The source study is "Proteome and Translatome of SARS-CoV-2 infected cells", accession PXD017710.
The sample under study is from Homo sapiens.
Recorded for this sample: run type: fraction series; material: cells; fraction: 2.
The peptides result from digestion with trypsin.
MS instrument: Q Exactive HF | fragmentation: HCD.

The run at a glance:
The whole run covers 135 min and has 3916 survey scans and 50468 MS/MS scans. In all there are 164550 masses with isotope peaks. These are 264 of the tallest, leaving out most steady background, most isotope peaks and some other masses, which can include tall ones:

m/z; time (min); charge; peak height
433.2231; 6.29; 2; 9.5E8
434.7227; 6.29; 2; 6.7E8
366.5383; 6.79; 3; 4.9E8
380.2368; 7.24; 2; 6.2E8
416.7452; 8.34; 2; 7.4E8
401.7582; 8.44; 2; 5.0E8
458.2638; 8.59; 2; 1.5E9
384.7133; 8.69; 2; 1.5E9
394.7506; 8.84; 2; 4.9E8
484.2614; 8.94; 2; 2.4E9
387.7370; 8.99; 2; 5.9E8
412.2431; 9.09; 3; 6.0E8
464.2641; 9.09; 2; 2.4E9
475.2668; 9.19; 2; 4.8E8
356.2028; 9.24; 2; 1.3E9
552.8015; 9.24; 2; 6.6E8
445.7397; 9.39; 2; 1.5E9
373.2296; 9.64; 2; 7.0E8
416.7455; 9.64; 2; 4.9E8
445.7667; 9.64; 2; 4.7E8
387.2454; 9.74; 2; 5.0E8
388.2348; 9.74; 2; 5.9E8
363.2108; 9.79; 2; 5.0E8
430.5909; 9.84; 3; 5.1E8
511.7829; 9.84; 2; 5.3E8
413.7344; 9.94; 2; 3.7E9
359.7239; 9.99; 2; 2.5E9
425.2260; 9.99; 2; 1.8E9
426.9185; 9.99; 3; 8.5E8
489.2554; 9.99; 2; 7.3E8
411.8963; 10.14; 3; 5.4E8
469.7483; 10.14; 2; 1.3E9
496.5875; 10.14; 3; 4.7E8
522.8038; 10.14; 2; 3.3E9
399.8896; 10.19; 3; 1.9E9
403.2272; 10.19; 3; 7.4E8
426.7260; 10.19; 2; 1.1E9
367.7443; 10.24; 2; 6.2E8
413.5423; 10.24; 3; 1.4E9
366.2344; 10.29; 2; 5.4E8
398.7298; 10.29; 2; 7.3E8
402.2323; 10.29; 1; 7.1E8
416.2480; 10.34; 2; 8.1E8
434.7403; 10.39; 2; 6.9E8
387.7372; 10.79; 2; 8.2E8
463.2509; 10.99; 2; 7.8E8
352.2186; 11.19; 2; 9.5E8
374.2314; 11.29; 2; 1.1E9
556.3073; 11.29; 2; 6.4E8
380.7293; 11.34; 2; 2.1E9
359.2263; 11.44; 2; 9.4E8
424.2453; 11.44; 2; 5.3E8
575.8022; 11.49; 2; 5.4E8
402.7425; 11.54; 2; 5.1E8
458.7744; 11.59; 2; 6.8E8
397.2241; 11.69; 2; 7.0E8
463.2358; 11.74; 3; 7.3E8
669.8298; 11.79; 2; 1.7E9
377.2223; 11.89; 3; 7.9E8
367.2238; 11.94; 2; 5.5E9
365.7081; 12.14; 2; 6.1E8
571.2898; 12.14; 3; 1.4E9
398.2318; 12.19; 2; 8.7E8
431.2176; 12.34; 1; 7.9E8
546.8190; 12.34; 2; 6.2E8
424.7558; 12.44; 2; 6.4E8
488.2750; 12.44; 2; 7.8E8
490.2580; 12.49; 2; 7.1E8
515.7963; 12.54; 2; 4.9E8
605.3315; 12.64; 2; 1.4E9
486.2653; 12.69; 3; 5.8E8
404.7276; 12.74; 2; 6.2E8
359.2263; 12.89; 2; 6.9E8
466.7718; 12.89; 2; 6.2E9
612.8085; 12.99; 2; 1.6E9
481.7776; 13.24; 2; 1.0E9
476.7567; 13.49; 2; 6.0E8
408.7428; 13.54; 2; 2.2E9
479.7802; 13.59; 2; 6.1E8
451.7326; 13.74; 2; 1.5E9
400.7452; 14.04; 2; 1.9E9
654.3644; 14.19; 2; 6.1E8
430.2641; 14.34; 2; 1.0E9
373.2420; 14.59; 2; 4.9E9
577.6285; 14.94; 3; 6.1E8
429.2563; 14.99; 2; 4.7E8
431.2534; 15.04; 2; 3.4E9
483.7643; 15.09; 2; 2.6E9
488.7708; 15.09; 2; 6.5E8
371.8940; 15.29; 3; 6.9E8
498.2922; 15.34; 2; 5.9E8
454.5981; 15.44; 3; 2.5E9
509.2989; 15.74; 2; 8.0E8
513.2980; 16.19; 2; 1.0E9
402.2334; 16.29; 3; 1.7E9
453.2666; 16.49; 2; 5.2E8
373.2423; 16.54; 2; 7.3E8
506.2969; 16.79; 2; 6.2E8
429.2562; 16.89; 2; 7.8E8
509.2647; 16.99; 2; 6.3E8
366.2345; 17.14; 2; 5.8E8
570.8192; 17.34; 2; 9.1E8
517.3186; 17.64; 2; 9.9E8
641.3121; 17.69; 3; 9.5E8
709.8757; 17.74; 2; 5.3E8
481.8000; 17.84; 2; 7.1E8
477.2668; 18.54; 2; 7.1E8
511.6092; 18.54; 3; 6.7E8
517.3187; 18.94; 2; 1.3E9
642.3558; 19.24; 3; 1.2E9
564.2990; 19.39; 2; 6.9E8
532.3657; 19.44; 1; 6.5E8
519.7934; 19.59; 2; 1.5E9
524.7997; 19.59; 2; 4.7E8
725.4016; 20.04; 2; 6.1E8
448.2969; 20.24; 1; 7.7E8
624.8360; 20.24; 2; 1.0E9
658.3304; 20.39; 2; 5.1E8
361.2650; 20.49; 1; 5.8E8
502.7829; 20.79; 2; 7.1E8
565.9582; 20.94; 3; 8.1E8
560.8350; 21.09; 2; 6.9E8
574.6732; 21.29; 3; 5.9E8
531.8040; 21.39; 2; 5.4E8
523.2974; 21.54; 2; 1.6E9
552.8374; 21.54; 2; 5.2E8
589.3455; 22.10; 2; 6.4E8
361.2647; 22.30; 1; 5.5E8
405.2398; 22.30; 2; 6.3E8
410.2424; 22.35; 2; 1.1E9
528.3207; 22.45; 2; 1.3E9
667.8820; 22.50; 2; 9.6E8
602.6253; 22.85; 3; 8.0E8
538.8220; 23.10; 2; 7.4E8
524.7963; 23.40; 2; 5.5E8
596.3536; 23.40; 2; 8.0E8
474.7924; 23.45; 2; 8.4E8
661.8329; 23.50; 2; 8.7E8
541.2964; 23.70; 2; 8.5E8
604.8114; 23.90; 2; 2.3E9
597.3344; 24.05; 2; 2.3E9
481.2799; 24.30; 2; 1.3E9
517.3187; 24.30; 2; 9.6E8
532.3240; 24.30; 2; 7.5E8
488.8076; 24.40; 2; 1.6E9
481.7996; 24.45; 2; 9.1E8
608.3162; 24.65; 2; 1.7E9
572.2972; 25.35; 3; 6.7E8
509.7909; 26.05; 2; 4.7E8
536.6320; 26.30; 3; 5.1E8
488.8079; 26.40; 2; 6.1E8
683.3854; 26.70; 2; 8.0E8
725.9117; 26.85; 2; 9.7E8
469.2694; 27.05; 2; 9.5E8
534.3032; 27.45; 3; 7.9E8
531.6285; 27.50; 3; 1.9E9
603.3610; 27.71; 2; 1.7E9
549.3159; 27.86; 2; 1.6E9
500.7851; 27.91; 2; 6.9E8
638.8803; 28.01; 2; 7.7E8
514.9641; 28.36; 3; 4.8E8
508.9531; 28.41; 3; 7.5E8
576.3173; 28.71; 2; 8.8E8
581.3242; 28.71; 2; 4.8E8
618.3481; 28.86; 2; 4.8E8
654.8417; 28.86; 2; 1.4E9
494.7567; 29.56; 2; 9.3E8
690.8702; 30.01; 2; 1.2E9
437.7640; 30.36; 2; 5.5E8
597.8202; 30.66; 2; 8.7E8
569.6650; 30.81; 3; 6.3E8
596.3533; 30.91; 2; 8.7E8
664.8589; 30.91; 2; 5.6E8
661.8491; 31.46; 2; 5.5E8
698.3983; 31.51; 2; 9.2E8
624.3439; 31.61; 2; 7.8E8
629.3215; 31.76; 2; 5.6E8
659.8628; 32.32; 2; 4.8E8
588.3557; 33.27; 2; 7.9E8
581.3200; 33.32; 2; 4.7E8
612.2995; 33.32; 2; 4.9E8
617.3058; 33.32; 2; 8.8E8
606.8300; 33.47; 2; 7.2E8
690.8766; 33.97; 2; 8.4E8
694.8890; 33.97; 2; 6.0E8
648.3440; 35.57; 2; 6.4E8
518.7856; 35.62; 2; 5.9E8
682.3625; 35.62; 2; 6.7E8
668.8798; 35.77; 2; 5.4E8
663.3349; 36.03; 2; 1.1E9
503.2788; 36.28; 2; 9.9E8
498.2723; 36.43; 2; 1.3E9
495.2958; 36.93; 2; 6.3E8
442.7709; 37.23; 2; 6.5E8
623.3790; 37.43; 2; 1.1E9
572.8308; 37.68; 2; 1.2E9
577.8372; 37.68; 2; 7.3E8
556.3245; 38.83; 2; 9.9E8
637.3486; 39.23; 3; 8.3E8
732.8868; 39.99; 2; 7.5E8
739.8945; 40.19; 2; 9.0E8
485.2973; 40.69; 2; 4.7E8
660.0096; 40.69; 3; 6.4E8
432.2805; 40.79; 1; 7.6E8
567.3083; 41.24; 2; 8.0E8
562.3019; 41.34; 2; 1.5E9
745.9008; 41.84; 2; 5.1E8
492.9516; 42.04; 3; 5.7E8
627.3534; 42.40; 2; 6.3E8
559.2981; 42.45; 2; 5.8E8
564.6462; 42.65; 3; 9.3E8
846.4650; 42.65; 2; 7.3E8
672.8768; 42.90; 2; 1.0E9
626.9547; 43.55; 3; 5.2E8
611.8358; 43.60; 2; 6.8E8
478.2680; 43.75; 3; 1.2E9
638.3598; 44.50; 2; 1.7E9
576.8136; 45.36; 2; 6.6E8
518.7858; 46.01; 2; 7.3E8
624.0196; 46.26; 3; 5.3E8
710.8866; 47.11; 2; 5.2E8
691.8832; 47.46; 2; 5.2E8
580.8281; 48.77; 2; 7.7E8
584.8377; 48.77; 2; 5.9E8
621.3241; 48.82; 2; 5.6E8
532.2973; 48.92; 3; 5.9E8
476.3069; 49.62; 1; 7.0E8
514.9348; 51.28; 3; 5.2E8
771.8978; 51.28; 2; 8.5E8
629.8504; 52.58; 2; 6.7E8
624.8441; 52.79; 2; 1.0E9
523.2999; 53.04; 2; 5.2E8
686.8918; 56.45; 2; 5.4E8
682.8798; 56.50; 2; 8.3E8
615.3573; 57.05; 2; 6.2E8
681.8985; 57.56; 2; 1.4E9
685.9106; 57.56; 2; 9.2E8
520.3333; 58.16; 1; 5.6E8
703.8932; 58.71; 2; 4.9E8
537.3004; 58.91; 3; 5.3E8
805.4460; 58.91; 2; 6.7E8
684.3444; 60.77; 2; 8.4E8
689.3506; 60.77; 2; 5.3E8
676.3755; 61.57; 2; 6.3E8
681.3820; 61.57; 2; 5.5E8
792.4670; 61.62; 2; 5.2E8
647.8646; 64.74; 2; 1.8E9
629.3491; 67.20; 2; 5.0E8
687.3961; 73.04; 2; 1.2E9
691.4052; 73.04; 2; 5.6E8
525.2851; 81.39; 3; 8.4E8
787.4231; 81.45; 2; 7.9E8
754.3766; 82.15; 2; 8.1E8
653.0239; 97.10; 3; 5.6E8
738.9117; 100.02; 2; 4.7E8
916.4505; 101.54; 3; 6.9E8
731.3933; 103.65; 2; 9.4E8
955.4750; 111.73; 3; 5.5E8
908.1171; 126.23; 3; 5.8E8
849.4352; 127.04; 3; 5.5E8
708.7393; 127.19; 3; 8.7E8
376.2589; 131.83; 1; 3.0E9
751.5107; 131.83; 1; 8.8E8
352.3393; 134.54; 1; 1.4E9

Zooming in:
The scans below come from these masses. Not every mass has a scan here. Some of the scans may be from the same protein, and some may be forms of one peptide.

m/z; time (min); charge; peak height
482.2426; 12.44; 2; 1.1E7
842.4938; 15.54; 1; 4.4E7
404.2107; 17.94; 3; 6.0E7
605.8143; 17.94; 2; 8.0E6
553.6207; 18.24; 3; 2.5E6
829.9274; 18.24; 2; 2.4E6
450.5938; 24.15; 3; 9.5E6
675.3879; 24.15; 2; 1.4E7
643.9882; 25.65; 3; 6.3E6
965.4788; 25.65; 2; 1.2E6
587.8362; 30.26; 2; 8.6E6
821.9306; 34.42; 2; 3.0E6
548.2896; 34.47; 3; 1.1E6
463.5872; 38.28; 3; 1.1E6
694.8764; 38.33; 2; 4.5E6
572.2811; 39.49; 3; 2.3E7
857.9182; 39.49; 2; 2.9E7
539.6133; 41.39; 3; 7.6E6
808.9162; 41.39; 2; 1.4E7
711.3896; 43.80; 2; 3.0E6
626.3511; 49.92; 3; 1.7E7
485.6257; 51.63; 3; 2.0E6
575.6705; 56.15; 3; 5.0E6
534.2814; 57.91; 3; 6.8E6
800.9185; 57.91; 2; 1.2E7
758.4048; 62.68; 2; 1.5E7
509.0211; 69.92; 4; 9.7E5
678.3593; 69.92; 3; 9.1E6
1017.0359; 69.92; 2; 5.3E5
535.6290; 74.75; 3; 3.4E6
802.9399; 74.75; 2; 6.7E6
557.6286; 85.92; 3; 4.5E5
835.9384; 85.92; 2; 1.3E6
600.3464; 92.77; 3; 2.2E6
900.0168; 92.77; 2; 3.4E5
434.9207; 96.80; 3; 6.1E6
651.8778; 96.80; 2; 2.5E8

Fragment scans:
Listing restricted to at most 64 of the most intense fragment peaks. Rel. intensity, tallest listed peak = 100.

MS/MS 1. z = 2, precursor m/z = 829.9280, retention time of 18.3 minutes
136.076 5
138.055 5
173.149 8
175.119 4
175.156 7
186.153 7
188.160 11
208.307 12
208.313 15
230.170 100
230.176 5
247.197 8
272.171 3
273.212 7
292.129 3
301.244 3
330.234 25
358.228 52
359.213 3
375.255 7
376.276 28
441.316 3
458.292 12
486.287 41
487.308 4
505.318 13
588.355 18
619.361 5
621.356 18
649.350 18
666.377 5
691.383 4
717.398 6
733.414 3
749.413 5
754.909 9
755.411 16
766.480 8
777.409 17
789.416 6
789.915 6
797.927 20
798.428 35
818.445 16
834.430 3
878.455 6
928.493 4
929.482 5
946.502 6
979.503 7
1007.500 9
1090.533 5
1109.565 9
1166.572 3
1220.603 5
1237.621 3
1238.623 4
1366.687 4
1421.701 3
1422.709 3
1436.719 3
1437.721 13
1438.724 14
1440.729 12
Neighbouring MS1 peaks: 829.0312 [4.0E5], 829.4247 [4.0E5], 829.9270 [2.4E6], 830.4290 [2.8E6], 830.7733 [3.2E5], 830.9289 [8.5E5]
Candidate: (+229.16)-QQYQTEM(+15.99)EK(+229.16)
Confidence: secure
Source protein: Golgin subfamily A member 4 (GOLGA4, Q13439)
Fragment annotation: 136.076 is immonium Y, 230.170 is tag ion, 330.234 is a1, 358.228 is b1, 376.276 is y1, 458.292 is a2, 486.287 is b2, 487.308 is y2-H2O, 505.318 is y2, 588.355 is y3-CH4SO, 621.356 is a3, 649.350 is b3, 717.398 is y4-CH4SO, 749.413 is a4, 777.409 is b4, 797.927 is precursor-CH4SO(2+), 798.428 is precursor-CH4SO(2+) 13C, 818.445 is y5-CH4SO, 878.455 is b5, 946.502 is y6-CH4SO, 979.503 is a6, 1007.500 is b6, 1090.533 is b7-CH4SO, 1109.565 is y7-CH4SO, 1237.621 is y8-CH4SO, 1238.623 is y8-CH4SO 13C

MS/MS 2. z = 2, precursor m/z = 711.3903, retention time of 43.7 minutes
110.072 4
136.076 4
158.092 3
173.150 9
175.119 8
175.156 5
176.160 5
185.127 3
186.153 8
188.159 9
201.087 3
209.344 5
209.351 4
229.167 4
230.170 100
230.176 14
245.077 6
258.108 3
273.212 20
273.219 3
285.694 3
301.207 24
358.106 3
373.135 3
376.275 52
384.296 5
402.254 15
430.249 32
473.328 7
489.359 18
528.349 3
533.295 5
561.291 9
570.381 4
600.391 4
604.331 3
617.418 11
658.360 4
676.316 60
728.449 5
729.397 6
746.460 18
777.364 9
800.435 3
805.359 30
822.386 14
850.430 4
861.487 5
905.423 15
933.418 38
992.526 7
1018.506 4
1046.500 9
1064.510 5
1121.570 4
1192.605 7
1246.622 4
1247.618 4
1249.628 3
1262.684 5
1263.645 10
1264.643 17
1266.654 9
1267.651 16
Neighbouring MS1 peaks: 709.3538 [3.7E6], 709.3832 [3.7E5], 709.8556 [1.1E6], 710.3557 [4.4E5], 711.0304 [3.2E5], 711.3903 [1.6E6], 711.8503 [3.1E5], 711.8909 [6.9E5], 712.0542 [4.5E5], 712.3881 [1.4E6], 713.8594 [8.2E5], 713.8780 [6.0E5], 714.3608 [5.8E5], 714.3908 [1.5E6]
Candidate: (+229.16)-AEMDEQIK(+229.16)
Confidence: secure
Source protein: Golgin subfamily A member 4 (GOLGA4, Q13439)
Fragment annotation: 230.170 is tag ion, 245.077 is internal DE, 258.108 is internal EQ, 273.212 is a1, 301.207 is b1, 373.135 is internal DEQ, 376.275 is y1, 402.254 is a2, 430.249 is b2, 489.359 is y2, 533.295 is a3, 561.291 is b3, 600.391 is y3-NH3, 617.418 is y3, 676.316 is b4, 728.449 is y4-H2O, 746.460 is y4, 777.364 is a5, 805.359 is b5, 861.487 is y5, 905.423 is a6, 933.418 is b6, 992.526 is y6, 1018.506 is a7, 1046.500 is b7, 1121.570 is y7

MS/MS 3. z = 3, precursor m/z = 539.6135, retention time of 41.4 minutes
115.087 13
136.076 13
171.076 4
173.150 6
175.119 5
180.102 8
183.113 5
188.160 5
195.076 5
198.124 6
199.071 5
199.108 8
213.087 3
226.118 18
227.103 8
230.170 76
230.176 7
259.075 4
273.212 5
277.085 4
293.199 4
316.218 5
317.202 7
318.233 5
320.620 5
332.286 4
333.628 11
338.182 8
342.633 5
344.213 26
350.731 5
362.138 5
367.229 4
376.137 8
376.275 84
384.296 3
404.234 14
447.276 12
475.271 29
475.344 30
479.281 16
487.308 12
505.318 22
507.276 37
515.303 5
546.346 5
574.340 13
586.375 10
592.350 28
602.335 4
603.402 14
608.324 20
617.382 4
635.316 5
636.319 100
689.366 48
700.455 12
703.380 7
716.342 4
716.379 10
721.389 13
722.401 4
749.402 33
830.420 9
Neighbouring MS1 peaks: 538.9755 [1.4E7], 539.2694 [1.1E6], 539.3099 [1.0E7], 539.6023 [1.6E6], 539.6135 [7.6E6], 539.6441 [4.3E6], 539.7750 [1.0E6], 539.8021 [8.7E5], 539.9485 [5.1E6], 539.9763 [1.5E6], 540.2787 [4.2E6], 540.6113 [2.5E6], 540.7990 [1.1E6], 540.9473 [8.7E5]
Candidate: (+229.16)-NYELM(+15.99)ESEK(+229.16)
Confidence: secure
Source protein: Erlin-2 (ERLIN2, O94905)
Fragment annotation: 136.076 is immonium Y, 230.170 is tag ion, 259.075 is internal M(+15.99)E-H2O, 277.085 is internal M(+15.99)E, 316.218 is a1, 344.213 is b1, 376.275 is y1, 479.281 is a2, 487.308 is y2-H2O, 505.318 is y2, 507.276 is b2, 574.340 is y3-H2O, 592.350 is y3, 608.324 is a3, 636.319 is b3, 703.380 is y4-H2O, 721.389 is y4, 749.402 is b4
Probable second peptide in the scan: (+229.16)-SSAVDPEPQVK(+229.16) (3+, m/z 538.98): 404.234 is b2, 475.271 is b3, 475.344 is y2, 603.402 is y3, 689.366 is b5, 700.455 is y4

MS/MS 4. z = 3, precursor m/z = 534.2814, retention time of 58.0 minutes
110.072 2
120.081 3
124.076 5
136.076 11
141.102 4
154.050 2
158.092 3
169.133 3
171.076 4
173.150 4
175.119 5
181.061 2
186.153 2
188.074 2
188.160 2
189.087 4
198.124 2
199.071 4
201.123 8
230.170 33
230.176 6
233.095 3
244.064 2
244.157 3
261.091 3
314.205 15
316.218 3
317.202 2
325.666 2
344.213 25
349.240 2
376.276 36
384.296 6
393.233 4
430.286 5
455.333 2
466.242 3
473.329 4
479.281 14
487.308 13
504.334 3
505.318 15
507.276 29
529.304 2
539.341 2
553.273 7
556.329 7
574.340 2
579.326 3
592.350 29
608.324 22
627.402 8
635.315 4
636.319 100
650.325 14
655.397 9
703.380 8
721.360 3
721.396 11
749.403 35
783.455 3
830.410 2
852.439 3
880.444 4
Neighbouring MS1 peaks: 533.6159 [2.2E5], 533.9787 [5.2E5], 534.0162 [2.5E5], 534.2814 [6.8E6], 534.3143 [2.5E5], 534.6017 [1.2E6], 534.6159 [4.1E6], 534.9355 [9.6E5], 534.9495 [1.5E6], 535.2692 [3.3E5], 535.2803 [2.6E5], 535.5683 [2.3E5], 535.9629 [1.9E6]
Against scan 3, this peptide measures about 16.00 Da lighter. The peaks in common include that scan's b1, b2, b3, b4, y1, y2, y3 and y4.
Candidate: (+229.16)-NYELMESEK(+229.16)
Confidence: secure
Source protein: Erlin-2 (ERLIN2, O94905)
Fragment annotation: 136.076 is immonium Y, 230.170 is tag ion, 233.095 is internal ME-CO, 244.157 is y2-H2O(2+), 261.091 is internal ME, 316.218 is a1, 344.213 is b1, 376.276 is y1, 479.281 is a2, 487.308 is y2-H2O, 505.318 is y2, 507.276 is b2, 574.340 is y3-H2O, 592.350 is y3, 608.324 is a3, 636.319 is b3, 703.380 is y4-H2O, 721.396 is y4, 749.403 is b4, 852.439 is y5, 880.444 is b5

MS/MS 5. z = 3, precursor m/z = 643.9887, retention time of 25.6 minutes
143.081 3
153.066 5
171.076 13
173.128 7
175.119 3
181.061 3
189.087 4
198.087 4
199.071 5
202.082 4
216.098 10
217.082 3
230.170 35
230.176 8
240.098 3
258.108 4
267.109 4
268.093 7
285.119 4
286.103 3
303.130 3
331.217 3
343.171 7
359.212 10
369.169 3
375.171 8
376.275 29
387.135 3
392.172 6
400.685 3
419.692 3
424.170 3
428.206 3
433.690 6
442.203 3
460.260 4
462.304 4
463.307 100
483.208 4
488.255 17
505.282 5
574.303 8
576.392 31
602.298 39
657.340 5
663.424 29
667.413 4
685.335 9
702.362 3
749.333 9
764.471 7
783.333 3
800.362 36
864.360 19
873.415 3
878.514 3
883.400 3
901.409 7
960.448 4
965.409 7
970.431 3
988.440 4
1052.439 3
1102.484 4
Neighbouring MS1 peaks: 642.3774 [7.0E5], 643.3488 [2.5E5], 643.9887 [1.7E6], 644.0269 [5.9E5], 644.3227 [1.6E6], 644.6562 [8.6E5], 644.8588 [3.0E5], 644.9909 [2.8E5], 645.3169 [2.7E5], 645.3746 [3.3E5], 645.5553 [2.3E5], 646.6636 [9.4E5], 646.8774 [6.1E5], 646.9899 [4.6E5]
Candidate: (+229.16)-EENM(+15.99)DTSNTSISK(+229.16)
Confidence: secure
Source protein: La-related protein 7 (LARP7, Q4G0J3)
Fragment annotation: 171.076 is internal TS-H2O, 189.087 is internal TS, 198.087 is internal NT-H2O, 199.071 is internal DT-H2O, 202.082 is internal SN, 216.098 is internal NT, 217.082 is internal DT, 230.170 is tag ion, 285.119 is internal TSN-H2O, 303.130 is internal TSN, 331.217 is a1, 359.212 is b1, 376.275 is y1, 460.260 is a2, 463.307 is y2, 488.255 is b2, 574.303 is a3, 576.392 is y3, 602.298 is b3, 663.424 is y4, 685.335 is b4-CH4SO, 749.333 is b4, 764.471 is y5, 800.362 is b5-CH4SO, 864.360 is b5, 878.514 is y6, 901.409 is b6-CH4SO, 965.409 is b6, 988.440 is b7-CH4SO, 1052.439 is b7, 1102.484 is b8-CH4SO

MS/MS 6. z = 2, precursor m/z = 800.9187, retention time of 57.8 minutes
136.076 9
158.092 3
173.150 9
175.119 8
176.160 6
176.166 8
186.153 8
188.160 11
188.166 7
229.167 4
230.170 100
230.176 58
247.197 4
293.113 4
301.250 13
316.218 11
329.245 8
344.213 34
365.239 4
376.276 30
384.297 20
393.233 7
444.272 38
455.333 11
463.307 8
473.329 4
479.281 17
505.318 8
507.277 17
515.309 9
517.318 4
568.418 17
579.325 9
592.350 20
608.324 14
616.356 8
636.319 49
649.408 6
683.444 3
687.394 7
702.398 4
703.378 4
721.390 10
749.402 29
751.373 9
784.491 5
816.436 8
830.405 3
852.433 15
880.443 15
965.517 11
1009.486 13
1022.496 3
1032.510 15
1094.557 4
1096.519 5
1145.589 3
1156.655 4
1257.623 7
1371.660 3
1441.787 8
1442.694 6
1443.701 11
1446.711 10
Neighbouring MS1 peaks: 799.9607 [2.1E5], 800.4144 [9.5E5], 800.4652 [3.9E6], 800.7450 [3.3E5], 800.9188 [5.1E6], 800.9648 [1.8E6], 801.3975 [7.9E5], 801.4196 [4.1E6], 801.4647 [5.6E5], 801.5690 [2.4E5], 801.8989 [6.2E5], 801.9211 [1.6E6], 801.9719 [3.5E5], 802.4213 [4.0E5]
Same neutral mass as scan 4, in a different charge state and at about the same time. Shared peaks include scan 4's b3, b4, b5, y1, y2, y3, y4 and y5.
Candidate: (+229.16)-NYELMESEK(+229.16)
Confidence: secure
Source protein: Erlin-2 (ERLIN2, O94905)
Fragment annotation: 136.076 is immonium Y, 230.170 is tag ion, 316.218 is a1, 344.213 is b1, 376.276 is y1, 479.281 is a2, 505.318 is y2, 507.277 is b2, 592.350 is y3, 608.324 is a3, 636.319 is b3, 703.378 is y4-H2O, 721.390 is y4, 749.402 is b4, 852.433 is y5, 880.443 is b5, 965.517 is y6, 1009.486 is b6, 1094.557 is y7, 1096.519 is b7, 1257.623 is y8

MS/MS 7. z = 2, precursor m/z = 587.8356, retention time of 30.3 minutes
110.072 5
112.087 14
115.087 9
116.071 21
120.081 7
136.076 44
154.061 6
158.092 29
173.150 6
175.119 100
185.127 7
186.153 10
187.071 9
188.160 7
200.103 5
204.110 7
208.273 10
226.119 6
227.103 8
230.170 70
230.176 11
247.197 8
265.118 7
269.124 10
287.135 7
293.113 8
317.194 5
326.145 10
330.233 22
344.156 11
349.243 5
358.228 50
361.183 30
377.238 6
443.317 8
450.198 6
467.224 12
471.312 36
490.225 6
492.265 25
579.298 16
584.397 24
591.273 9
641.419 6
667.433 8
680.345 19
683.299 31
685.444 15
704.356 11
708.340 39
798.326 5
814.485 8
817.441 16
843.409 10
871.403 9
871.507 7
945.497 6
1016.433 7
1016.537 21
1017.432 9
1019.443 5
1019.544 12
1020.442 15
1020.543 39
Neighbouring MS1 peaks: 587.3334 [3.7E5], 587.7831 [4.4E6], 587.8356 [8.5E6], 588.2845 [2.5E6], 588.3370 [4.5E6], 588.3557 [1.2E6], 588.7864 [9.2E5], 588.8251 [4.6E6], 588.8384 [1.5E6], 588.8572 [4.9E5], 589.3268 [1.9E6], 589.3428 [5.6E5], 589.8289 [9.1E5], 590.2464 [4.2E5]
Candidate: (+229.16)-QILTEGER
Confidence: secure
Source protein: Man(5)GlcNAc(2)-PP-dolichol translocation protein RFT1 (RFT1, Q96AA3)
Fragment annotation: 112.087 is immonium R-NH3, 158.092 is y1-NH3, 175.119 is y1, 230.170 is tag ion, 287.135 is y2-NH3, 330.233 is a1, 344.156 is y3-NH3, 358.228 is b1, 361.183 is y3, 443.317 is a2, 471.312 is b2, 490.225 is y4, 584.397 is b3, 591.273 is y5, 667.433 is b4-H2O, 685.444 is b4, 704.356 is y6, 814.485 is b5, 817.441 is y7, 871.507 is b6

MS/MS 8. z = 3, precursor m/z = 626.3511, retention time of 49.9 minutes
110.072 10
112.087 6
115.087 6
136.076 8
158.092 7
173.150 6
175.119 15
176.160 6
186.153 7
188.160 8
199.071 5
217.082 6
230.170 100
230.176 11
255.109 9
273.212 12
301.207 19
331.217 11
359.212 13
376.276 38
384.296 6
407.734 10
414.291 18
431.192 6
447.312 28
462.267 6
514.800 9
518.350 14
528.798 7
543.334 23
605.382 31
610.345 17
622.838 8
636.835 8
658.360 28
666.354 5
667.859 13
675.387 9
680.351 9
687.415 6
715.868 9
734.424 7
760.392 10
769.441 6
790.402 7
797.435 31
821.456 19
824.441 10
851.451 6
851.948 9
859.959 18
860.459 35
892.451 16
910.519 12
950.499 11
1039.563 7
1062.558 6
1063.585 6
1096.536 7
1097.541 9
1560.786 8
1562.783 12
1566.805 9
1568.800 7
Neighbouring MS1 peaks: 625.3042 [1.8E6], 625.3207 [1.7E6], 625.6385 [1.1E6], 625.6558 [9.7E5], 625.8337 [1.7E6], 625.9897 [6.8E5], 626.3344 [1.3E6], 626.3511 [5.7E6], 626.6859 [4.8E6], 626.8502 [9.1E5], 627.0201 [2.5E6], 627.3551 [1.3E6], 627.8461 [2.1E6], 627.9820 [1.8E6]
Candidate: (+229.16)-ALEDRLESESAAK(+229.16)
Confidence: secure
Source protein: Golgin subfamily A member 4 (GOLGA4, Q13439)
Fragment annotation: 112.087 is immonium R-NH3, 199.071 is internal ES-H2O, 217.082 is internal ES, 230.170 is tag ion, 273.212 is a1, 301.207 is b1, 376.276 is y1, 407.734 is b5(2+), 414.291 is b2, 447.312 is y2, 518.350 is y3, 528.798 is b7(2+), 543.334 is b3, 605.382 is y4, 610.345 is y9(2+), 636.835 is b9(2+), 658.360 is b4, 667.859 is y10(2+), 680.351 is b10(2+), 715.868 is b11(2+), 734.424 is y5, 797.435 is b5-NH3, 821.456 is y6, 910.519 is b6-NH3, 950.499 is y7, 1039.563 is b7-NH3, 1063.585 is y8

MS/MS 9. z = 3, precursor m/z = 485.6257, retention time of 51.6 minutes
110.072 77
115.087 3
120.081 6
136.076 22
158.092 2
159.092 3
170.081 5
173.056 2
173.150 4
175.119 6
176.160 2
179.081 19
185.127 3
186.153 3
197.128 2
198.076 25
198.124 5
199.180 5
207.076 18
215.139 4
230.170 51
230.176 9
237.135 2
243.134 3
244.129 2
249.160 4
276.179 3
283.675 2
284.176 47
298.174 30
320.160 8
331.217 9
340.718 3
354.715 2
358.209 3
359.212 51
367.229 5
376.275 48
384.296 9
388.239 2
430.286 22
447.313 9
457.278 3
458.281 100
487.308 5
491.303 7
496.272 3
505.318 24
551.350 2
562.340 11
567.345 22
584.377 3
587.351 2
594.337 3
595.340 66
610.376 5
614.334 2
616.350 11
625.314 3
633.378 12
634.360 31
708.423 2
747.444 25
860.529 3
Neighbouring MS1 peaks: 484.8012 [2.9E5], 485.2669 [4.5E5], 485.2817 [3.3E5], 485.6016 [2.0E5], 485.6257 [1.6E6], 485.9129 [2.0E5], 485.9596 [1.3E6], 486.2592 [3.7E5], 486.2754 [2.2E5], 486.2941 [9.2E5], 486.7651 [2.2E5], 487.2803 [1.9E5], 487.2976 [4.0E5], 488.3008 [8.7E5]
Candidate: (+229.16)-EVHILEEK(+229.16)
Confidence: secure
Source protein: Golgin subfamily A member 4 (GOLGA4, Q13439)
Fragment annotation: 110.072 is immonium H, 215.139 is internal LE-CO, 230.170 is tag ion, 237.135 is internal VH, 243.134 is internal LE, 298.174 is b3(2+), 331.217 is a1, 354.715 is b4(2+), 359.212 is b1, 376.275 is y1, 430.286 is a2, 458.281 is b2, 487.308 is y2-H2O, 505.318 is y2, 567.345 is a3, 595.340 is b3, 616.350 is y3-H2O, 634.360 is y3, 708.423 is b4, 747.444 is y4, 860.529 is y5

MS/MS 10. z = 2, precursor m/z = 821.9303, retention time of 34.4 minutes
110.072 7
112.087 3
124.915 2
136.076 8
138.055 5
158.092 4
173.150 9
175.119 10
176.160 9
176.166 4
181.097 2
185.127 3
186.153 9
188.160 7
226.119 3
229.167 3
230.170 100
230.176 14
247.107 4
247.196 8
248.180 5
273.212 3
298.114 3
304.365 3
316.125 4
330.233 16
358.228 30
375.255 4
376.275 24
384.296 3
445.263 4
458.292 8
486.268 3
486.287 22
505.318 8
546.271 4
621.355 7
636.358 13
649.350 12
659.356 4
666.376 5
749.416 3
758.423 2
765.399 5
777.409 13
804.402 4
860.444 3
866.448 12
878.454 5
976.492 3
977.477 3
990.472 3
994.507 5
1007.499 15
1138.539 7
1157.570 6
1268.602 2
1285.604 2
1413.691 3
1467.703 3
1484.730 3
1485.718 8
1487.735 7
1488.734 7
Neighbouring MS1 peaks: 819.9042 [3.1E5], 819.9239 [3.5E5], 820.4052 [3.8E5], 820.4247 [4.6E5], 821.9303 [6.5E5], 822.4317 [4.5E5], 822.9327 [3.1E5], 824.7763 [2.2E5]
Against scan 1, the neutral mass is about 16.00 Da lighter. Shared peaks include that scan's b1, b2, b3, b4, b5, b6, y1 and y2.
Candidate: (+229.16)-QQYQTEMEK(+229.16)
Confidence: secure
Source protein: Golgin subfamily A member 4 (GOLGA4, Q13439)
Fragment annotation: 136.076 is immonium Y, 230.170 is tag ion, 330.233 is a1, 358.228 is b1, 376.275 is y1, 458.292 is a2, 486.287 is b2, 505.318 is y2, 621.355 is a3, 636.358 is y3, 649.350 is b3, 749.416 is a4, 765.399 is y4, 777.409 is b4, 860.444 is b5-H2O, 866.448 is y5, 878.454 is b5, 976.492 is y6-H2O, 977.477 is y6-NH3, 990.472 is b6-NH3, 994.507 is y6, 1007.499 is b6, 1138.539 is b7, 1157.570 is y7, 1268.602 is y8-NH3

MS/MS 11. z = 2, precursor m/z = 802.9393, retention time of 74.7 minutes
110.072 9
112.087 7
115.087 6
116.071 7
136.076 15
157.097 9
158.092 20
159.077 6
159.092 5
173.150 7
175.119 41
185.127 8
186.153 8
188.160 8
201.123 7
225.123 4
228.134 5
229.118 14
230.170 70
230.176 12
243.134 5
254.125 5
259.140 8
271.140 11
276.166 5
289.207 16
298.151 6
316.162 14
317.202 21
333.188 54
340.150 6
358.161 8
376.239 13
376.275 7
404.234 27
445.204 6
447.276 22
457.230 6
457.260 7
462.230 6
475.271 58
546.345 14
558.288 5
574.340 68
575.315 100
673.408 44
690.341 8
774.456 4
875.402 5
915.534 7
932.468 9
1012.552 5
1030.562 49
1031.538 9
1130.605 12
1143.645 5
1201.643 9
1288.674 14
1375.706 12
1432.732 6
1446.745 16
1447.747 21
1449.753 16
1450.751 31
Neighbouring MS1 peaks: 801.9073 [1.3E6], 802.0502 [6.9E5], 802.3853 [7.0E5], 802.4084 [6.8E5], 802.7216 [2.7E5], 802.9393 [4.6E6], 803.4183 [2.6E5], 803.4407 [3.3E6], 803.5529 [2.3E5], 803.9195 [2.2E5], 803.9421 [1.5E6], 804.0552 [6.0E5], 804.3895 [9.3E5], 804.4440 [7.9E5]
Candidate: (+229.16)-SSAVVELDLEGTR
Confidence: secure
Source protein: La-related protein 7 (LARP7, Q4G0J3)
Fragment annotation: 112.087 is immonium R-NH3, 158.092 is y1-NH3, 159.077 is internal SA, 175.119 is y1, 201.123 is internal VE-CO, 225.123 is internal EL-H2O, 229.118 is internal VE, 230.170 is tag ion, 243.134 is internal EL, 259.140 is y2-NH3, 276.166 is y2, 289.207 is a1, 316.162 is y3-NH3, 317.202 is b1, 333.188 is y3, 340.150 is internal ELD-H2O, 358.161 is internal ELD, 376.239 is a2, 404.234 is b2, 445.204 is y4-NH3, 447.276 is a3, 457.230 is internal VELD, 457.260 is b3-H2O, 462.230 is y4, 475.271 is b3, 546.345 is a4, 558.288 is y5-NH3, 574.340 is b4, 575.315 is y5, 673.408 is b5, 690.341 is y6, 915.534 is b7, 932.468 is y8, 1012.552 is b8-H2O, 1030.562 is b8, 1031.538 is y9, 1130.605 is y10, 1143.645 is b9, 1201.643 is y11, 1288.674 is y12

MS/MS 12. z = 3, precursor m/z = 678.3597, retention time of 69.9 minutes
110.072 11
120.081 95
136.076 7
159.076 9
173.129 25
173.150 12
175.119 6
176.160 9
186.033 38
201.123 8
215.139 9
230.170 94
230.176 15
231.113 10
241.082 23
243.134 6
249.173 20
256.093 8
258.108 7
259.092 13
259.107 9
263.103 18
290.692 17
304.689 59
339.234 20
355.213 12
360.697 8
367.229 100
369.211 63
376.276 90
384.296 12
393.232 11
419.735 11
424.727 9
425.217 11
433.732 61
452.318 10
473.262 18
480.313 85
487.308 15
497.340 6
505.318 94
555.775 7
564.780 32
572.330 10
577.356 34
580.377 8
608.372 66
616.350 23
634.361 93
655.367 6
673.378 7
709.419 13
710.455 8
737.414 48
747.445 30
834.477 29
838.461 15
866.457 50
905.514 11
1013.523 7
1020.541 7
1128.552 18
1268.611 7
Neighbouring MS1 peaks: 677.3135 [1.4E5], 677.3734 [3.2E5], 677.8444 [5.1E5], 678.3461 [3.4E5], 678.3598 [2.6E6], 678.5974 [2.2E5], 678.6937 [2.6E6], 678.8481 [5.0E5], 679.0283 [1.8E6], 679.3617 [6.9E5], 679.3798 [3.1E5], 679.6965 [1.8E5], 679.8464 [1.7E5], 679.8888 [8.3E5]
Candidate: (+229.16)-HLQEEFDASLEEK(+229.16)
Confidence: secure
Source protein: Golgin subfamily A member 4 (GOLGA4, Q13439)
Fragment annotation: 110.072 is immonium H, 120.081 is immonium F, 159.076 is internal AS, 173.129 is internal SL-CO, 201.123 is internal SL, 215.139 is internal LE-CO, 230.170 is tag ion, 241.082 is internal EE-H2O, 243.134 is internal LE, 258.108 is internal QE, 259.092 is internal EE, 263.103 is internal FD, 304.689 is b3(2+), 339.234 is a1, 360.697 is b4-NH3(2+), 367.229 is b1, 369.211 is b4(2+), 376.276 is y1, 424.727 is b5-H2O(2+), 425.217 is b5-NH3(2+), 433.732 is b5(2+), 452.318 is a2, 480.313 is b2, 487.308 is y2-H2O, 505.318 is y2, 555.775 is b7-H2O(2+), 564.780 is b7(2+), 580.377 is a3, 608.372 is b3, 616.350 is y3-H2O, 634.361 is y3, 709.419 is a4, 737.414 is b4, 747.445 is y4, 834.477 is y5, 838.461 is a5, 866.457 is b5, 905.514 is y6, 1013.523 is b6, 1020.541 is y7, 1128.552 is b7, 1268.611 is b9-H2O

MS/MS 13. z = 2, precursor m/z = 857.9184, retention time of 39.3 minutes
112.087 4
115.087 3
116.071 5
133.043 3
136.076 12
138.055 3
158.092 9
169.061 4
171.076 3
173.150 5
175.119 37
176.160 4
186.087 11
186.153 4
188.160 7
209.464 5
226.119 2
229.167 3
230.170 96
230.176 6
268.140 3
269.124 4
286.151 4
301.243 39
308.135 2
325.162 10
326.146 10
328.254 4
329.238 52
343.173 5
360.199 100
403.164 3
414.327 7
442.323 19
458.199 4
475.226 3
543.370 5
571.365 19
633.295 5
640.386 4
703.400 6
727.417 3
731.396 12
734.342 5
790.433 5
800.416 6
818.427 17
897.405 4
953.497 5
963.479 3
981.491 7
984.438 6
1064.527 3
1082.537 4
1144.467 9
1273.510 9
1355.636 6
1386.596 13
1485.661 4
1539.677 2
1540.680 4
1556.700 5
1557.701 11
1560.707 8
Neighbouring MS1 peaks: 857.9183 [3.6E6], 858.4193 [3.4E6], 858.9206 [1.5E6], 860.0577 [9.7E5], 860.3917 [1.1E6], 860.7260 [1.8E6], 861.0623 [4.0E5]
Candidate: (+229.16)-VIEC(+57.02)SYTSADGQR
Confidence: secure
Source protein: 7-dehydrocholesterol reductase (DHCR7, Q9UBM7)
Fragment annotation: 112.087 is immonium R-NH3, 133.043 is immonium C(cam), 136.076 is immonium Y, 158.092 is y1-NH3, 175.119 is y1, 186.087 is internal GQ, 230.170 is tag ion, 286.151 is y2-NH3, 301.243 is a1, 329.238 is b1, 343.173 is y3-NH3, 360.199 is y3, 403.164 is internal IEC(+57.02), 414.327 is a2, 442.323 is b2, 458.199 is y4-NH3, 475.226 is y4, 543.370 is a3, 571.365 is b3, 633.295 is y6, 703.400 is a4, 731.396 is b4, 734.342 is y7, 790.433 is a5, 800.416 is b5-H2O, 818.427 is b5, 897.405 is y8, 953.497 is a6, 963.479 is b6-H2O, 981.491 is b6, 984.438 is y9, 1064.527 is b7-H2O, 1082.537 is b7, 1144.467 is y10, 1273.510 is y11, 1355.636 is b10, 1386.596 is y12

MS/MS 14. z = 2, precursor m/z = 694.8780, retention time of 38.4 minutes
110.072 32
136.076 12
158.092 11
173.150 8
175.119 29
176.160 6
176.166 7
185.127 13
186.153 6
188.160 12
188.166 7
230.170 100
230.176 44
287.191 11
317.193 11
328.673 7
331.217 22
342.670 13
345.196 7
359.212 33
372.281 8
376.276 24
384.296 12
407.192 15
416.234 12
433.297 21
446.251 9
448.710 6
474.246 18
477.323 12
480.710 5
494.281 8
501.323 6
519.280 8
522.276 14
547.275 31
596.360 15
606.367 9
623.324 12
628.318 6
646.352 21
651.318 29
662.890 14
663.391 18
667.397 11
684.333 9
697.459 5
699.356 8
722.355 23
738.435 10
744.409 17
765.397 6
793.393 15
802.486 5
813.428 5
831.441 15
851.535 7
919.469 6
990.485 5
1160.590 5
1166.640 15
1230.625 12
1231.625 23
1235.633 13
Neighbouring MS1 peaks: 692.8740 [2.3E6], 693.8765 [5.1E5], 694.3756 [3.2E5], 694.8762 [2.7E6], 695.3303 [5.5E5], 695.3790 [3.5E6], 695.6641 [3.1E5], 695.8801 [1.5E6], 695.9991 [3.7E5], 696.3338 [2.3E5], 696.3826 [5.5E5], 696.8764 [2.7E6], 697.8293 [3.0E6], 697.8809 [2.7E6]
Candidate: (+229.16)-EYQ(+0.98)AAYGK(+229.16)
Confidence: secure
Source protein: Annexin A3 (ANXA3, P12429)
Fragment annotation: 136.076 is immonium Y, 230.170 is tag ion, 331.217 is a1, 359.212 is b1, 376.276 is y1, 433.297 is y2, 494.281 is a2, 522.276 is b2, 596.360 is y3, 623.324 is a3, 651.318 is b3, 667.397 is y4, 722.355 is b4, 738.435 is y5, 765.397 is a5, 793.393 is b5

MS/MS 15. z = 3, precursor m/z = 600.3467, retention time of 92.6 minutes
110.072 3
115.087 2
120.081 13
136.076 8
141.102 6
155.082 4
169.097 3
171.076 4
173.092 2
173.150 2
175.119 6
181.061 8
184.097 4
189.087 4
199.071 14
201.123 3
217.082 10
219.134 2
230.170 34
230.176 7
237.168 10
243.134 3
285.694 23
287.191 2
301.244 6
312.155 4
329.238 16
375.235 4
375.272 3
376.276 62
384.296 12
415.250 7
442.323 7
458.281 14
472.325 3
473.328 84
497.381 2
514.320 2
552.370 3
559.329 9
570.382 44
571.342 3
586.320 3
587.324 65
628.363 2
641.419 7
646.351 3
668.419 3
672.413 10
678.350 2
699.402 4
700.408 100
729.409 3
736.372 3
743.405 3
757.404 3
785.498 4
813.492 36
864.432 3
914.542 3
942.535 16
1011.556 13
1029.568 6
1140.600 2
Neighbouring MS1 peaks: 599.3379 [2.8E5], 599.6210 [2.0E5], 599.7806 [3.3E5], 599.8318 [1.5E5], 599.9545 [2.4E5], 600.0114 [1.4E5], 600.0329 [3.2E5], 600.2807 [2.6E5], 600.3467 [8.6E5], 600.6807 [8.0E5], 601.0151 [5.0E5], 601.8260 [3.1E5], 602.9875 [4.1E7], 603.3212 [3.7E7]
Candidate: (+229.16)-VEELIESEAPPK(+229.16)
Confidence: secure
Source protein: Protein ARK2N (ARK2N, Q96B23)
Fragment annotation: 141.102 is internal AP-CO, 169.097 is internal AP, 189.087 is internal ES-CO, 199.071 is internal ES-H2O, 217.082 is internal ES, 230.170 is tag ion, 237.168 is y2(2+), 243.134 is internal EL, 285.694 is y3(2+), 301.244 is a1, 329.238 is b1, 376.276 is y1, 458.281 is b2, 473.328 is y2, 552.370 is y3-H2O, 559.329 is a3, 570.382 is y3, 587.324 is b3, 641.419 is y4, 672.413 is a4, 700.408 is b4, 785.498 is a5, 813.492 is b5, 914.542 is a6, 942.535 is b6, 1011.556 is b7-H2O, 1029.568 is b7, 1140.600 is b8-H2O

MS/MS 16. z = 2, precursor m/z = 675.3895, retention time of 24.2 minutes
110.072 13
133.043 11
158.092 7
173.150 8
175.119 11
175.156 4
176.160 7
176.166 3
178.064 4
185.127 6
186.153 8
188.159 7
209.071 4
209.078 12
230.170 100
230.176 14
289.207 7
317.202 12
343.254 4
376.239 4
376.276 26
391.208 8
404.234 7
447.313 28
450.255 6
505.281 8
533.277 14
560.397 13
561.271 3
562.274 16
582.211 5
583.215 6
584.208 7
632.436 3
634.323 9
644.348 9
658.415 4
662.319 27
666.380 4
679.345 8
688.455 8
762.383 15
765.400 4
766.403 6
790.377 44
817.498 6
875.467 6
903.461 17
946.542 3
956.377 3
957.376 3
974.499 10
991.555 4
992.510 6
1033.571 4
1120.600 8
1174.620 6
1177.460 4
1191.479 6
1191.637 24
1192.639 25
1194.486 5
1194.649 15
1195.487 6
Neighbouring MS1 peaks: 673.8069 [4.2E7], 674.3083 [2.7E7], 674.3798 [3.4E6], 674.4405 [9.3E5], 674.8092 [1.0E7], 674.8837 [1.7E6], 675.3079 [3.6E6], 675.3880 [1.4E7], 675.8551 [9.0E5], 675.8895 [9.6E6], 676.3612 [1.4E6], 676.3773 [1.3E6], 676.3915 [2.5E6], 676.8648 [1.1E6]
Candidate: (+229.16)-SSEEQIAK(+229.16)
Confidence: secure
Source protein: Golgin subfamily A member 4 (GOLGA4, Q13439)
Fragment annotation: 230.170 is tag ion, 289.207 is a1, 317.202 is b1, 376.239 is a2, 376.276 is y1, 404.234 is b2, 447.313 is y2, 505.281 is a3, 533.277 is b3, 560.397 is y3, 634.323 is a4, 662.319 is b4, 666.380 is precursor-H2O(2+), 688.455 is y4, 762.383 is a5, 790.377 is b5, 817.498 is y5, 875.467 is a6, 903.461 is b6, 946.542 is y6, 974.499 is b7, 1033.571 is y7

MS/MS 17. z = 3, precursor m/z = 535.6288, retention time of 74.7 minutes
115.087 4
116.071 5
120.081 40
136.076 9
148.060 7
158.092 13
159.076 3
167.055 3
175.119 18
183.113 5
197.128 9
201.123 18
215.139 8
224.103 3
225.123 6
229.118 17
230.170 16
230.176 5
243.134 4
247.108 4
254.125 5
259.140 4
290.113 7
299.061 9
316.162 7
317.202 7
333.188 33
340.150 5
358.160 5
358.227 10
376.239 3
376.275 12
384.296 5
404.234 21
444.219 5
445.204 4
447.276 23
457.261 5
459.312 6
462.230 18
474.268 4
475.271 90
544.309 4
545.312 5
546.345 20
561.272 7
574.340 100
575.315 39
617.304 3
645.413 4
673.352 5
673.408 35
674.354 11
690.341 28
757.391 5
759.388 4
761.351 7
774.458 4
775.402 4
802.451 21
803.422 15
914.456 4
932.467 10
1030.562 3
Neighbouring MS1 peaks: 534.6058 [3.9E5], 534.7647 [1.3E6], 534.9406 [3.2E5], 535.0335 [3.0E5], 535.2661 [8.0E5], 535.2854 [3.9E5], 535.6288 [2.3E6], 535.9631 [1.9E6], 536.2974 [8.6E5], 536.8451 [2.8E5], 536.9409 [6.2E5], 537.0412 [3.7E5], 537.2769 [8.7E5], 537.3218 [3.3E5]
The same neutral mass as scan 11, at another charge and at about the same time. The peaks in common include scan 11's b5, b8, y1, y3, y4, y5, y6 and y8.
Candidate: (+229.16)-SSAVVELDLEGTR
Confidence: secure
Source protein: La-related protein 7 (LARP7, Q4G0J3)
Fragment annotation: 158.092 is y1-NH3, 159.076 is internal SA, 175.119 is y1, 201.123 is internal VE-CO, 215.139 is internal EL-CO, 225.123 is internal EL-H2O, 229.118 is internal VE, 230.170 is tag ion, 243.134 is internal EL, 259.140 is y2-NH3, 316.162 is y3-NH3, 317.202 is b1, 333.188 is y3, 340.150 is internal ELD-H2O, 358.160 is internal ELD, 376.239 is a2, 404.234 is b2, 444.219 is y4-H2O, 445.204 is y4-NH3, 447.276 is a3, 457.261 is b3-H2O, 462.230 is y4, 475.271 is b3, 546.345 is a4, 574.340 is b4, 575.315 is y5, 645.413 is a5, 673.408 is b5, 690.341 is y6, 774.458 is a6, 802.451 is b6, 803.422 is y7, 914.456 is y8-H2O, 932.467 is y8, 1030.562 is b8

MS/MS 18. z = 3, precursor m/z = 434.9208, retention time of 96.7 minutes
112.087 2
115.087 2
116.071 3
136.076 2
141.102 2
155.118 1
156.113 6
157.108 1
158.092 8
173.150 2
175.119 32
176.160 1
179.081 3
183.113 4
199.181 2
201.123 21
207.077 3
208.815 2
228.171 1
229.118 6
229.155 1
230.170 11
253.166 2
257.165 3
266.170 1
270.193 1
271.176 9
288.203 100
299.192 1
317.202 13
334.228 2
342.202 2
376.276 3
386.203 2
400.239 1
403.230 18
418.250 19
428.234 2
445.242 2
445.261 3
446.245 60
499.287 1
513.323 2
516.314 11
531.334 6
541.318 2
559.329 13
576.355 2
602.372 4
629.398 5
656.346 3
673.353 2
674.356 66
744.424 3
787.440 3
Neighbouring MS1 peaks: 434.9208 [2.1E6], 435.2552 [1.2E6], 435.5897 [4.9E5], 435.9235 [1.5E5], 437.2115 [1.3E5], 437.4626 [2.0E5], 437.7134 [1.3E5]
Candidate: (+229.16)-SEIDLLDIR
Confidence: secure
Source protein: Annexin A3 (ANXA3, P12429)
Fragment annotation: 112.087 is immonium R-NH3, 157.108 is y1-H2O, 158.092 is y1-NH3, 175.119 is y1, 201.123 is internal ID-CO, 229.118 is internal ID, 230.170 is tag ion, 270.193 is y2-H2O, 271.176 is y2-NH3, 288.203 is y2, 317.202 is b1, 342.202 is internal IDL, 386.203 is y3-NH3, 403.230 is y3, 418.250 is a2, 428.234 is b2-H2O, 446.245 is b2, 499.287 is y4-NH3, 516.314 is y4, 531.334 is a3, 541.318 is b3-H2O, 559.329 is b3, 629.398 is y5, 656.346 is b4-H2O, 674.356 is b4, 744.424 is y6, 787.440 is b5

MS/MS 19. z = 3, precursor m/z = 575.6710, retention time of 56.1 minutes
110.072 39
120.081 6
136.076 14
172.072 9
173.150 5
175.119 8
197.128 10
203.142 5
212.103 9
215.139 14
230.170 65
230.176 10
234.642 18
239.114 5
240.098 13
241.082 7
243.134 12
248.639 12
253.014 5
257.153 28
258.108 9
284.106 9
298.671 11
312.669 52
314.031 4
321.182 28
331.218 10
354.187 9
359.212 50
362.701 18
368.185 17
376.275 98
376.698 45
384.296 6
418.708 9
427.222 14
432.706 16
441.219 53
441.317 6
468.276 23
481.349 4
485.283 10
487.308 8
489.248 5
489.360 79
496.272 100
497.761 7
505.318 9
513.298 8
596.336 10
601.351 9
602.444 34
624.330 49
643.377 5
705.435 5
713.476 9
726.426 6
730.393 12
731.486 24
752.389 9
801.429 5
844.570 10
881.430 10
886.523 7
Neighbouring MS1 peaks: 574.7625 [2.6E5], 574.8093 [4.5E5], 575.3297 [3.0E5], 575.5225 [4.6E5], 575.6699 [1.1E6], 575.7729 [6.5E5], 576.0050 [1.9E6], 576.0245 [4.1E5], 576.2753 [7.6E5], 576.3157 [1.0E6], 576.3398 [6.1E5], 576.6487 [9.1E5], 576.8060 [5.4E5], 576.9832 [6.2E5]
Candidate: (+229.16)-EHQQELEILK(+229.16)
Confidence: secure
Source protein: Golgin subfamily A member 4 (GOLGA4, Q13439)
Fragment annotation: 110.072 is immonium H, 215.139 is internal EL-CO, 230.170 is tag ion, 240.098 is internal QE-H2O, 243.134 is internal EL, 248.639 is b2(2+), 258.108 is internal QE, 312.669 is b3(2+), 331.218 is a1, 359.212 is b1, 368.185 is b4-NH3(2+), 376.275 is y1, 376.698 is b4(2+), 432.706 is b5-NH3(2+), 441.219 is b5(2+), 468.276 is a2, 487.308 is y6(2+), 489.248 is b6-NH3(2+), 489.360 is y2, 496.272 is b2, 497.761 is b6(2+), 596.336 is a3, 602.444 is y3, 624.330 is b3, 713.476 is y4-H2O, 731.486 is y4, 752.389 is b4, 844.570 is y5, 881.430 is b5
Probable second peptide in the scan: (+229.16)-GSLNEAEAGALPAAAR (3+, m/z 576.32): 175.119 is y1, 485.283 is y5, 601.351 is b4, 726.426 is y8, 730.393 is b5, 801.429 is b6

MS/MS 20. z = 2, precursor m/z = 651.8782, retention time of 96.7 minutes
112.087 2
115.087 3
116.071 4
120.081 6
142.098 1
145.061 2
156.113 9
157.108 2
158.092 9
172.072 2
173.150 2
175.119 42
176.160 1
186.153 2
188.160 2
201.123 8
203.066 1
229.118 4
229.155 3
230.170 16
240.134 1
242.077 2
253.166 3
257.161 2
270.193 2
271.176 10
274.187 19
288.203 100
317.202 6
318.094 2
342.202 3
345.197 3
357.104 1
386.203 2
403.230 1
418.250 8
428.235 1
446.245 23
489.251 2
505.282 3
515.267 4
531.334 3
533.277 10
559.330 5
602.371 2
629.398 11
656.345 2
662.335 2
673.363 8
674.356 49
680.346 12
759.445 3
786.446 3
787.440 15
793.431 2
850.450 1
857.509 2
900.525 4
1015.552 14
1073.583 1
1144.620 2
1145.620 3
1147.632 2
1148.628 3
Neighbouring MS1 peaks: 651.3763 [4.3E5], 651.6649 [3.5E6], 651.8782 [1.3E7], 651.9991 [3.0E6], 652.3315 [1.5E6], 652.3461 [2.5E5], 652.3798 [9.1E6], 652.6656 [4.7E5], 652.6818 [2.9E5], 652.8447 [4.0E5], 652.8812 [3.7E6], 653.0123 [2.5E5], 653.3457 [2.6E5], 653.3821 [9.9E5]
Same neutral mass as scan 18, in a different charge state and at about the same time. Shared peaks include scan 18's b2, b3, b4, b5, y1, y2, y3 and y5.
Candidate: (+229.16)-SEIDLLDIR
Confidence: secure
Source protein: Annexin A3 (ANXA3, P12429)
Fragment annotation: 112.087 is immonium R-NH3, 157.108 is y1-H2O, 158.092 is y1-NH3, 175.119 is y1, 201.123 is internal ID-CO, 229.118 is internal ID, 230.170 is tag ion, 270.193 is y2-H2O, 271.176 is y2-NH3, 288.203 is y2, 317.202 is b1, 342.202 is internal IDL, 386.203 is y3-NH3, 403.230 is y3, 418.250 is a2, 428.235 is b2-H2O, 446.245 is b2, 531.334 is a3, 559.330 is b3, 629.398 is y5, 656.345 is b4-H2O, 674.356 is b4, 759.445 is a5, 787.440 is b5, 857.509 is y7, 900.525 is b6, 1015.552 is b7

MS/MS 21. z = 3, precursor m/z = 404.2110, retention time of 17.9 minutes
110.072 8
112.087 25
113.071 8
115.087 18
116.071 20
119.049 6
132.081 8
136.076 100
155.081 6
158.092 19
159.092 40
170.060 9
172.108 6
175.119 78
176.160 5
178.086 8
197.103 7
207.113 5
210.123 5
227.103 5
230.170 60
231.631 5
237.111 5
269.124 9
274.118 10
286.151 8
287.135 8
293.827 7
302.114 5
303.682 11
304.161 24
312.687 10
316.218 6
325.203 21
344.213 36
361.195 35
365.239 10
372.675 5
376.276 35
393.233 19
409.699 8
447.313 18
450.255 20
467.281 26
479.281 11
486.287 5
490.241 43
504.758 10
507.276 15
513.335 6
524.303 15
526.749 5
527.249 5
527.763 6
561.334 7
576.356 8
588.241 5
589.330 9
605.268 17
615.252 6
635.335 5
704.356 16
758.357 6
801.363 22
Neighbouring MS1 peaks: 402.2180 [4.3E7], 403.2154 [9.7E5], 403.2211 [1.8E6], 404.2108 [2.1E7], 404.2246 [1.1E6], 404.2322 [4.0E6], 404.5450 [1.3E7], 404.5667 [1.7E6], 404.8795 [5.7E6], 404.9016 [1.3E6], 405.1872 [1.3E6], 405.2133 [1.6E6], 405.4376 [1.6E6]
Candidate: (+229.16)-YGRDWER
Confidence: secure
Source protein: 7-dehydrocholesterol reductase (DHCR7, Q9UBM7)
Fragment annotation: 112.087 is immonium R-NH3, 136.076 is immonium Y, 158.092 is y1-NH3, 159.092 is immonium W, 175.119 is y1, 230.170 is tag ion, 237.111 is y3-NH3(2+), 274.118 is internal DW-CO, 286.151 is y2-H2O, 287.135 is y2-NH3, 302.114 is internal DW, 303.682 is b3(2+), 304.161 is y2, 361.195 is b4(2+), 365.239 is a1, 372.675 is y5-NH3(2+), 393.233 is b1, 409.699 is y6(2+), 450.255 is b2, 490.241 is y3, 588.241 is y4-NH3, 589.330 is b3-NH3, 605.268 is y4, 704.356 is b4-NH3, 801.363 is y6-NH3

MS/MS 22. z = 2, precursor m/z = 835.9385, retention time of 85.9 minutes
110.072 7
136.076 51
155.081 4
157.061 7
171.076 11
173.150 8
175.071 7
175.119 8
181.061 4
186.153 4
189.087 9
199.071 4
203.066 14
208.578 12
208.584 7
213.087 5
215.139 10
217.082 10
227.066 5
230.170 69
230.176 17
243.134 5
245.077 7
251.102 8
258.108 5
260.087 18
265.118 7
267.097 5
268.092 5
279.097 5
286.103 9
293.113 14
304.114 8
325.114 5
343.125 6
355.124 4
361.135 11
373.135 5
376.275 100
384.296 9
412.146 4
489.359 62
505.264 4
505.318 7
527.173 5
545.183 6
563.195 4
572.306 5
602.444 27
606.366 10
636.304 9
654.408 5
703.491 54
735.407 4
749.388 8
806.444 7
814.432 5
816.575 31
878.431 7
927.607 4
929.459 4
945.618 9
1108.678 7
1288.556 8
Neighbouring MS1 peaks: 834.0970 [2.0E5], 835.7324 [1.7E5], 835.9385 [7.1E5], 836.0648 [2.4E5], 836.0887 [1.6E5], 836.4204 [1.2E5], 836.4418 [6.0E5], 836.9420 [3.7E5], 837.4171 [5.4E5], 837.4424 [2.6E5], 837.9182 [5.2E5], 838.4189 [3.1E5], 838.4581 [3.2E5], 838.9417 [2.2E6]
Candidate: SDTSGDYEITLLK(+229.16)
Confidence: secure
Source protein: Annexin A3 (ANXA3, P12429)
Fragment annotation: 136.076 is immonium Y, 171.076 is internal TS-H2O, 175.071 is a2, 189.087 is internal TS, 199.071 is internal DT-H2O, 203.066 is b2, 215.139 is internal IT, 217.082 is internal DT, 230.170 is tag ion, 243.134 is internal EI, 251.102 is internal DY-CO, 260.087 is internal SGD, 265.118 is internal YE-CO, 279.097 is internal DY, 286.103 is b3-H2O, 293.113 is internal YE, 304.114 is b3, 361.135 is internal DTSG, 373.135 is b4-H2O, 376.275 is y1, 489.359 is y2, 545.183 is b6-H2O, 563.195 is b6, 602.444 is y3, 703.491 is y4, 816.575 is y5, 927.607 is y6-H2O, 945.618 is y6, 1108.678 is y7

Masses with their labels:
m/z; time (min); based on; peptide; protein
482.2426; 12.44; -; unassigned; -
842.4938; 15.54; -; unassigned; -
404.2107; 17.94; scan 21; (+229.16)-YGRDWER; DHCR7
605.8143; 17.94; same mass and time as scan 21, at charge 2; (+229.16)-YGRDWER; DHCR7
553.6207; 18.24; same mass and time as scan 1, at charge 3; (+229.16)-QQYQTEM(+15.99)EK(+229.16); GOLGA4
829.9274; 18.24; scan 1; (+229.16)-QQYQTEM(+15.99)EK(+229.16); GOLGA4
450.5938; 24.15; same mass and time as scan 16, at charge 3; (+229.16)-SSEEQIAK(+229.16); GOLGA4
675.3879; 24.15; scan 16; (+229.16)-SSEEQIAK(+229.16); GOLGA4
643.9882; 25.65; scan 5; (+229.16)-EENM(+15.99)DTSNTSISK(+229.16); LARP7
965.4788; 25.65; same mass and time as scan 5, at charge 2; (+229.16)-EENM(+15.99)DTSNTSISK(+229.16); LARP7
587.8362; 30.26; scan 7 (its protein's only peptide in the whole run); (+229.16)-QILTEGER; RFT1 (rests on one peptide)
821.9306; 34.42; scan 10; (+229.16)-QQYQTEMEK(+229.16); GOLGA4
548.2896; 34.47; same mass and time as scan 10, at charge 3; (+229.16)-QQYQTEMEK(+229.16); GOLGA4
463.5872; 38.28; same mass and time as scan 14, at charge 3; (+229.16)-EYQ(+0.98)AAYGK(+229.16); ANXA3
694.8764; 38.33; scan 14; (+229.16)-EYQ(+0.98)AAYGK(+229.16); ANXA3
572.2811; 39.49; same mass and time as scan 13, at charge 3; (+229.16)-VIEC(+57.02)SYTSADGQR; DHCR7
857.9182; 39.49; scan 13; (+229.16)-VIEC(+57.02)SYTSADGQR; DHCR7
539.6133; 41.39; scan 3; (+229.16)-NYELM(+15.99)ESEK(+229.16); ERLIN2
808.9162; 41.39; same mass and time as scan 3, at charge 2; (+229.16)-NYELM(+15.99)ESEK(+229.16); ERLIN2
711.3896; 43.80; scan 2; (+229.16)-AEMDEQIK(+229.16); GOLGA4
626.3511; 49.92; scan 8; (+229.16)-ALEDRLESESAAK(+229.16); GOLGA4
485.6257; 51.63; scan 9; (+229.16)-EVHILEEK(+229.16); GOLGA4
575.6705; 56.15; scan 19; (+229.16)-EHQQELEILK(+229.16); GOLGA4
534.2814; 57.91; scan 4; (+229.16)-NYELMESEK(+229.16); ERLIN2
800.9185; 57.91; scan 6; (+229.16)-NYELMESEK(+229.16); ERLIN2
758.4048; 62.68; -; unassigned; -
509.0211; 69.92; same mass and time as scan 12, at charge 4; (+229.16)-HLQEEFDASLEEK(+229.16); GOLGA4
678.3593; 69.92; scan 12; (+229.16)-HLQEEFDASLEEK(+229.16); GOLGA4
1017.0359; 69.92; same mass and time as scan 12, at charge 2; (+229.16)-HLQEEFDASLEEK(+229.16); GOLGA4
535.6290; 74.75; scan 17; (+229.16)-SSAVVELDLEGTR; LARP7
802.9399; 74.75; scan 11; (+229.16)-SSAVVELDLEGTR; LARP7
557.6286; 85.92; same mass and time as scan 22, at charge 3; SDTSGDYEITLLK(+229.16); ANXA3
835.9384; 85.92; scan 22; SDTSGDYEITLLK(+229.16); ANXA3
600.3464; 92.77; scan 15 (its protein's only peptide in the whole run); (+229.16)-VEELIESEAPPK(+229.16); ARK2N (rests on one peptide)
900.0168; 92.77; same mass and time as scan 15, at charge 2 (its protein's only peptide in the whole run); (+229.16)-VEELIESEAPPK(+229.16); ARK2N (rests on one peptide)
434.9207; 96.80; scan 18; (+229.16)-SEIDLLDIR; ANXA3
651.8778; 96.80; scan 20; (+229.16)-SEIDLLDIR; ANXA3

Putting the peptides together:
- Scans 1, 2, 8, 9, 10, 12, 16 and 19: 7 peptides of Golgin subfamily A member 4 (GOLGA4, Q13439). These scans cover residues 205-217, 435-442, 473-480, 636-644, 1624-1636, 1687-1694 and 1959-1968 of its 2230 residues.
- Scans 5, 11 and 17: 2 peptides of La-related protein 7 (LARP7, Q4G0J3). These scans cover residues 96-108 and 238-250 of its 582 residues.
- Scans 13 and 21: 2 peptides of 7-dehydrocholesterol reductase (DHCR7, Q9UBM7). These scans cover residues 377-389 and 455-461 of its 475 residues.
- Scans 14, 18, 20 and 22: 3 peptides of Annexin A3 (ANXA3, P12429). These scans cover residues 59-66, 280-288 and 305-317 of its 323 residues.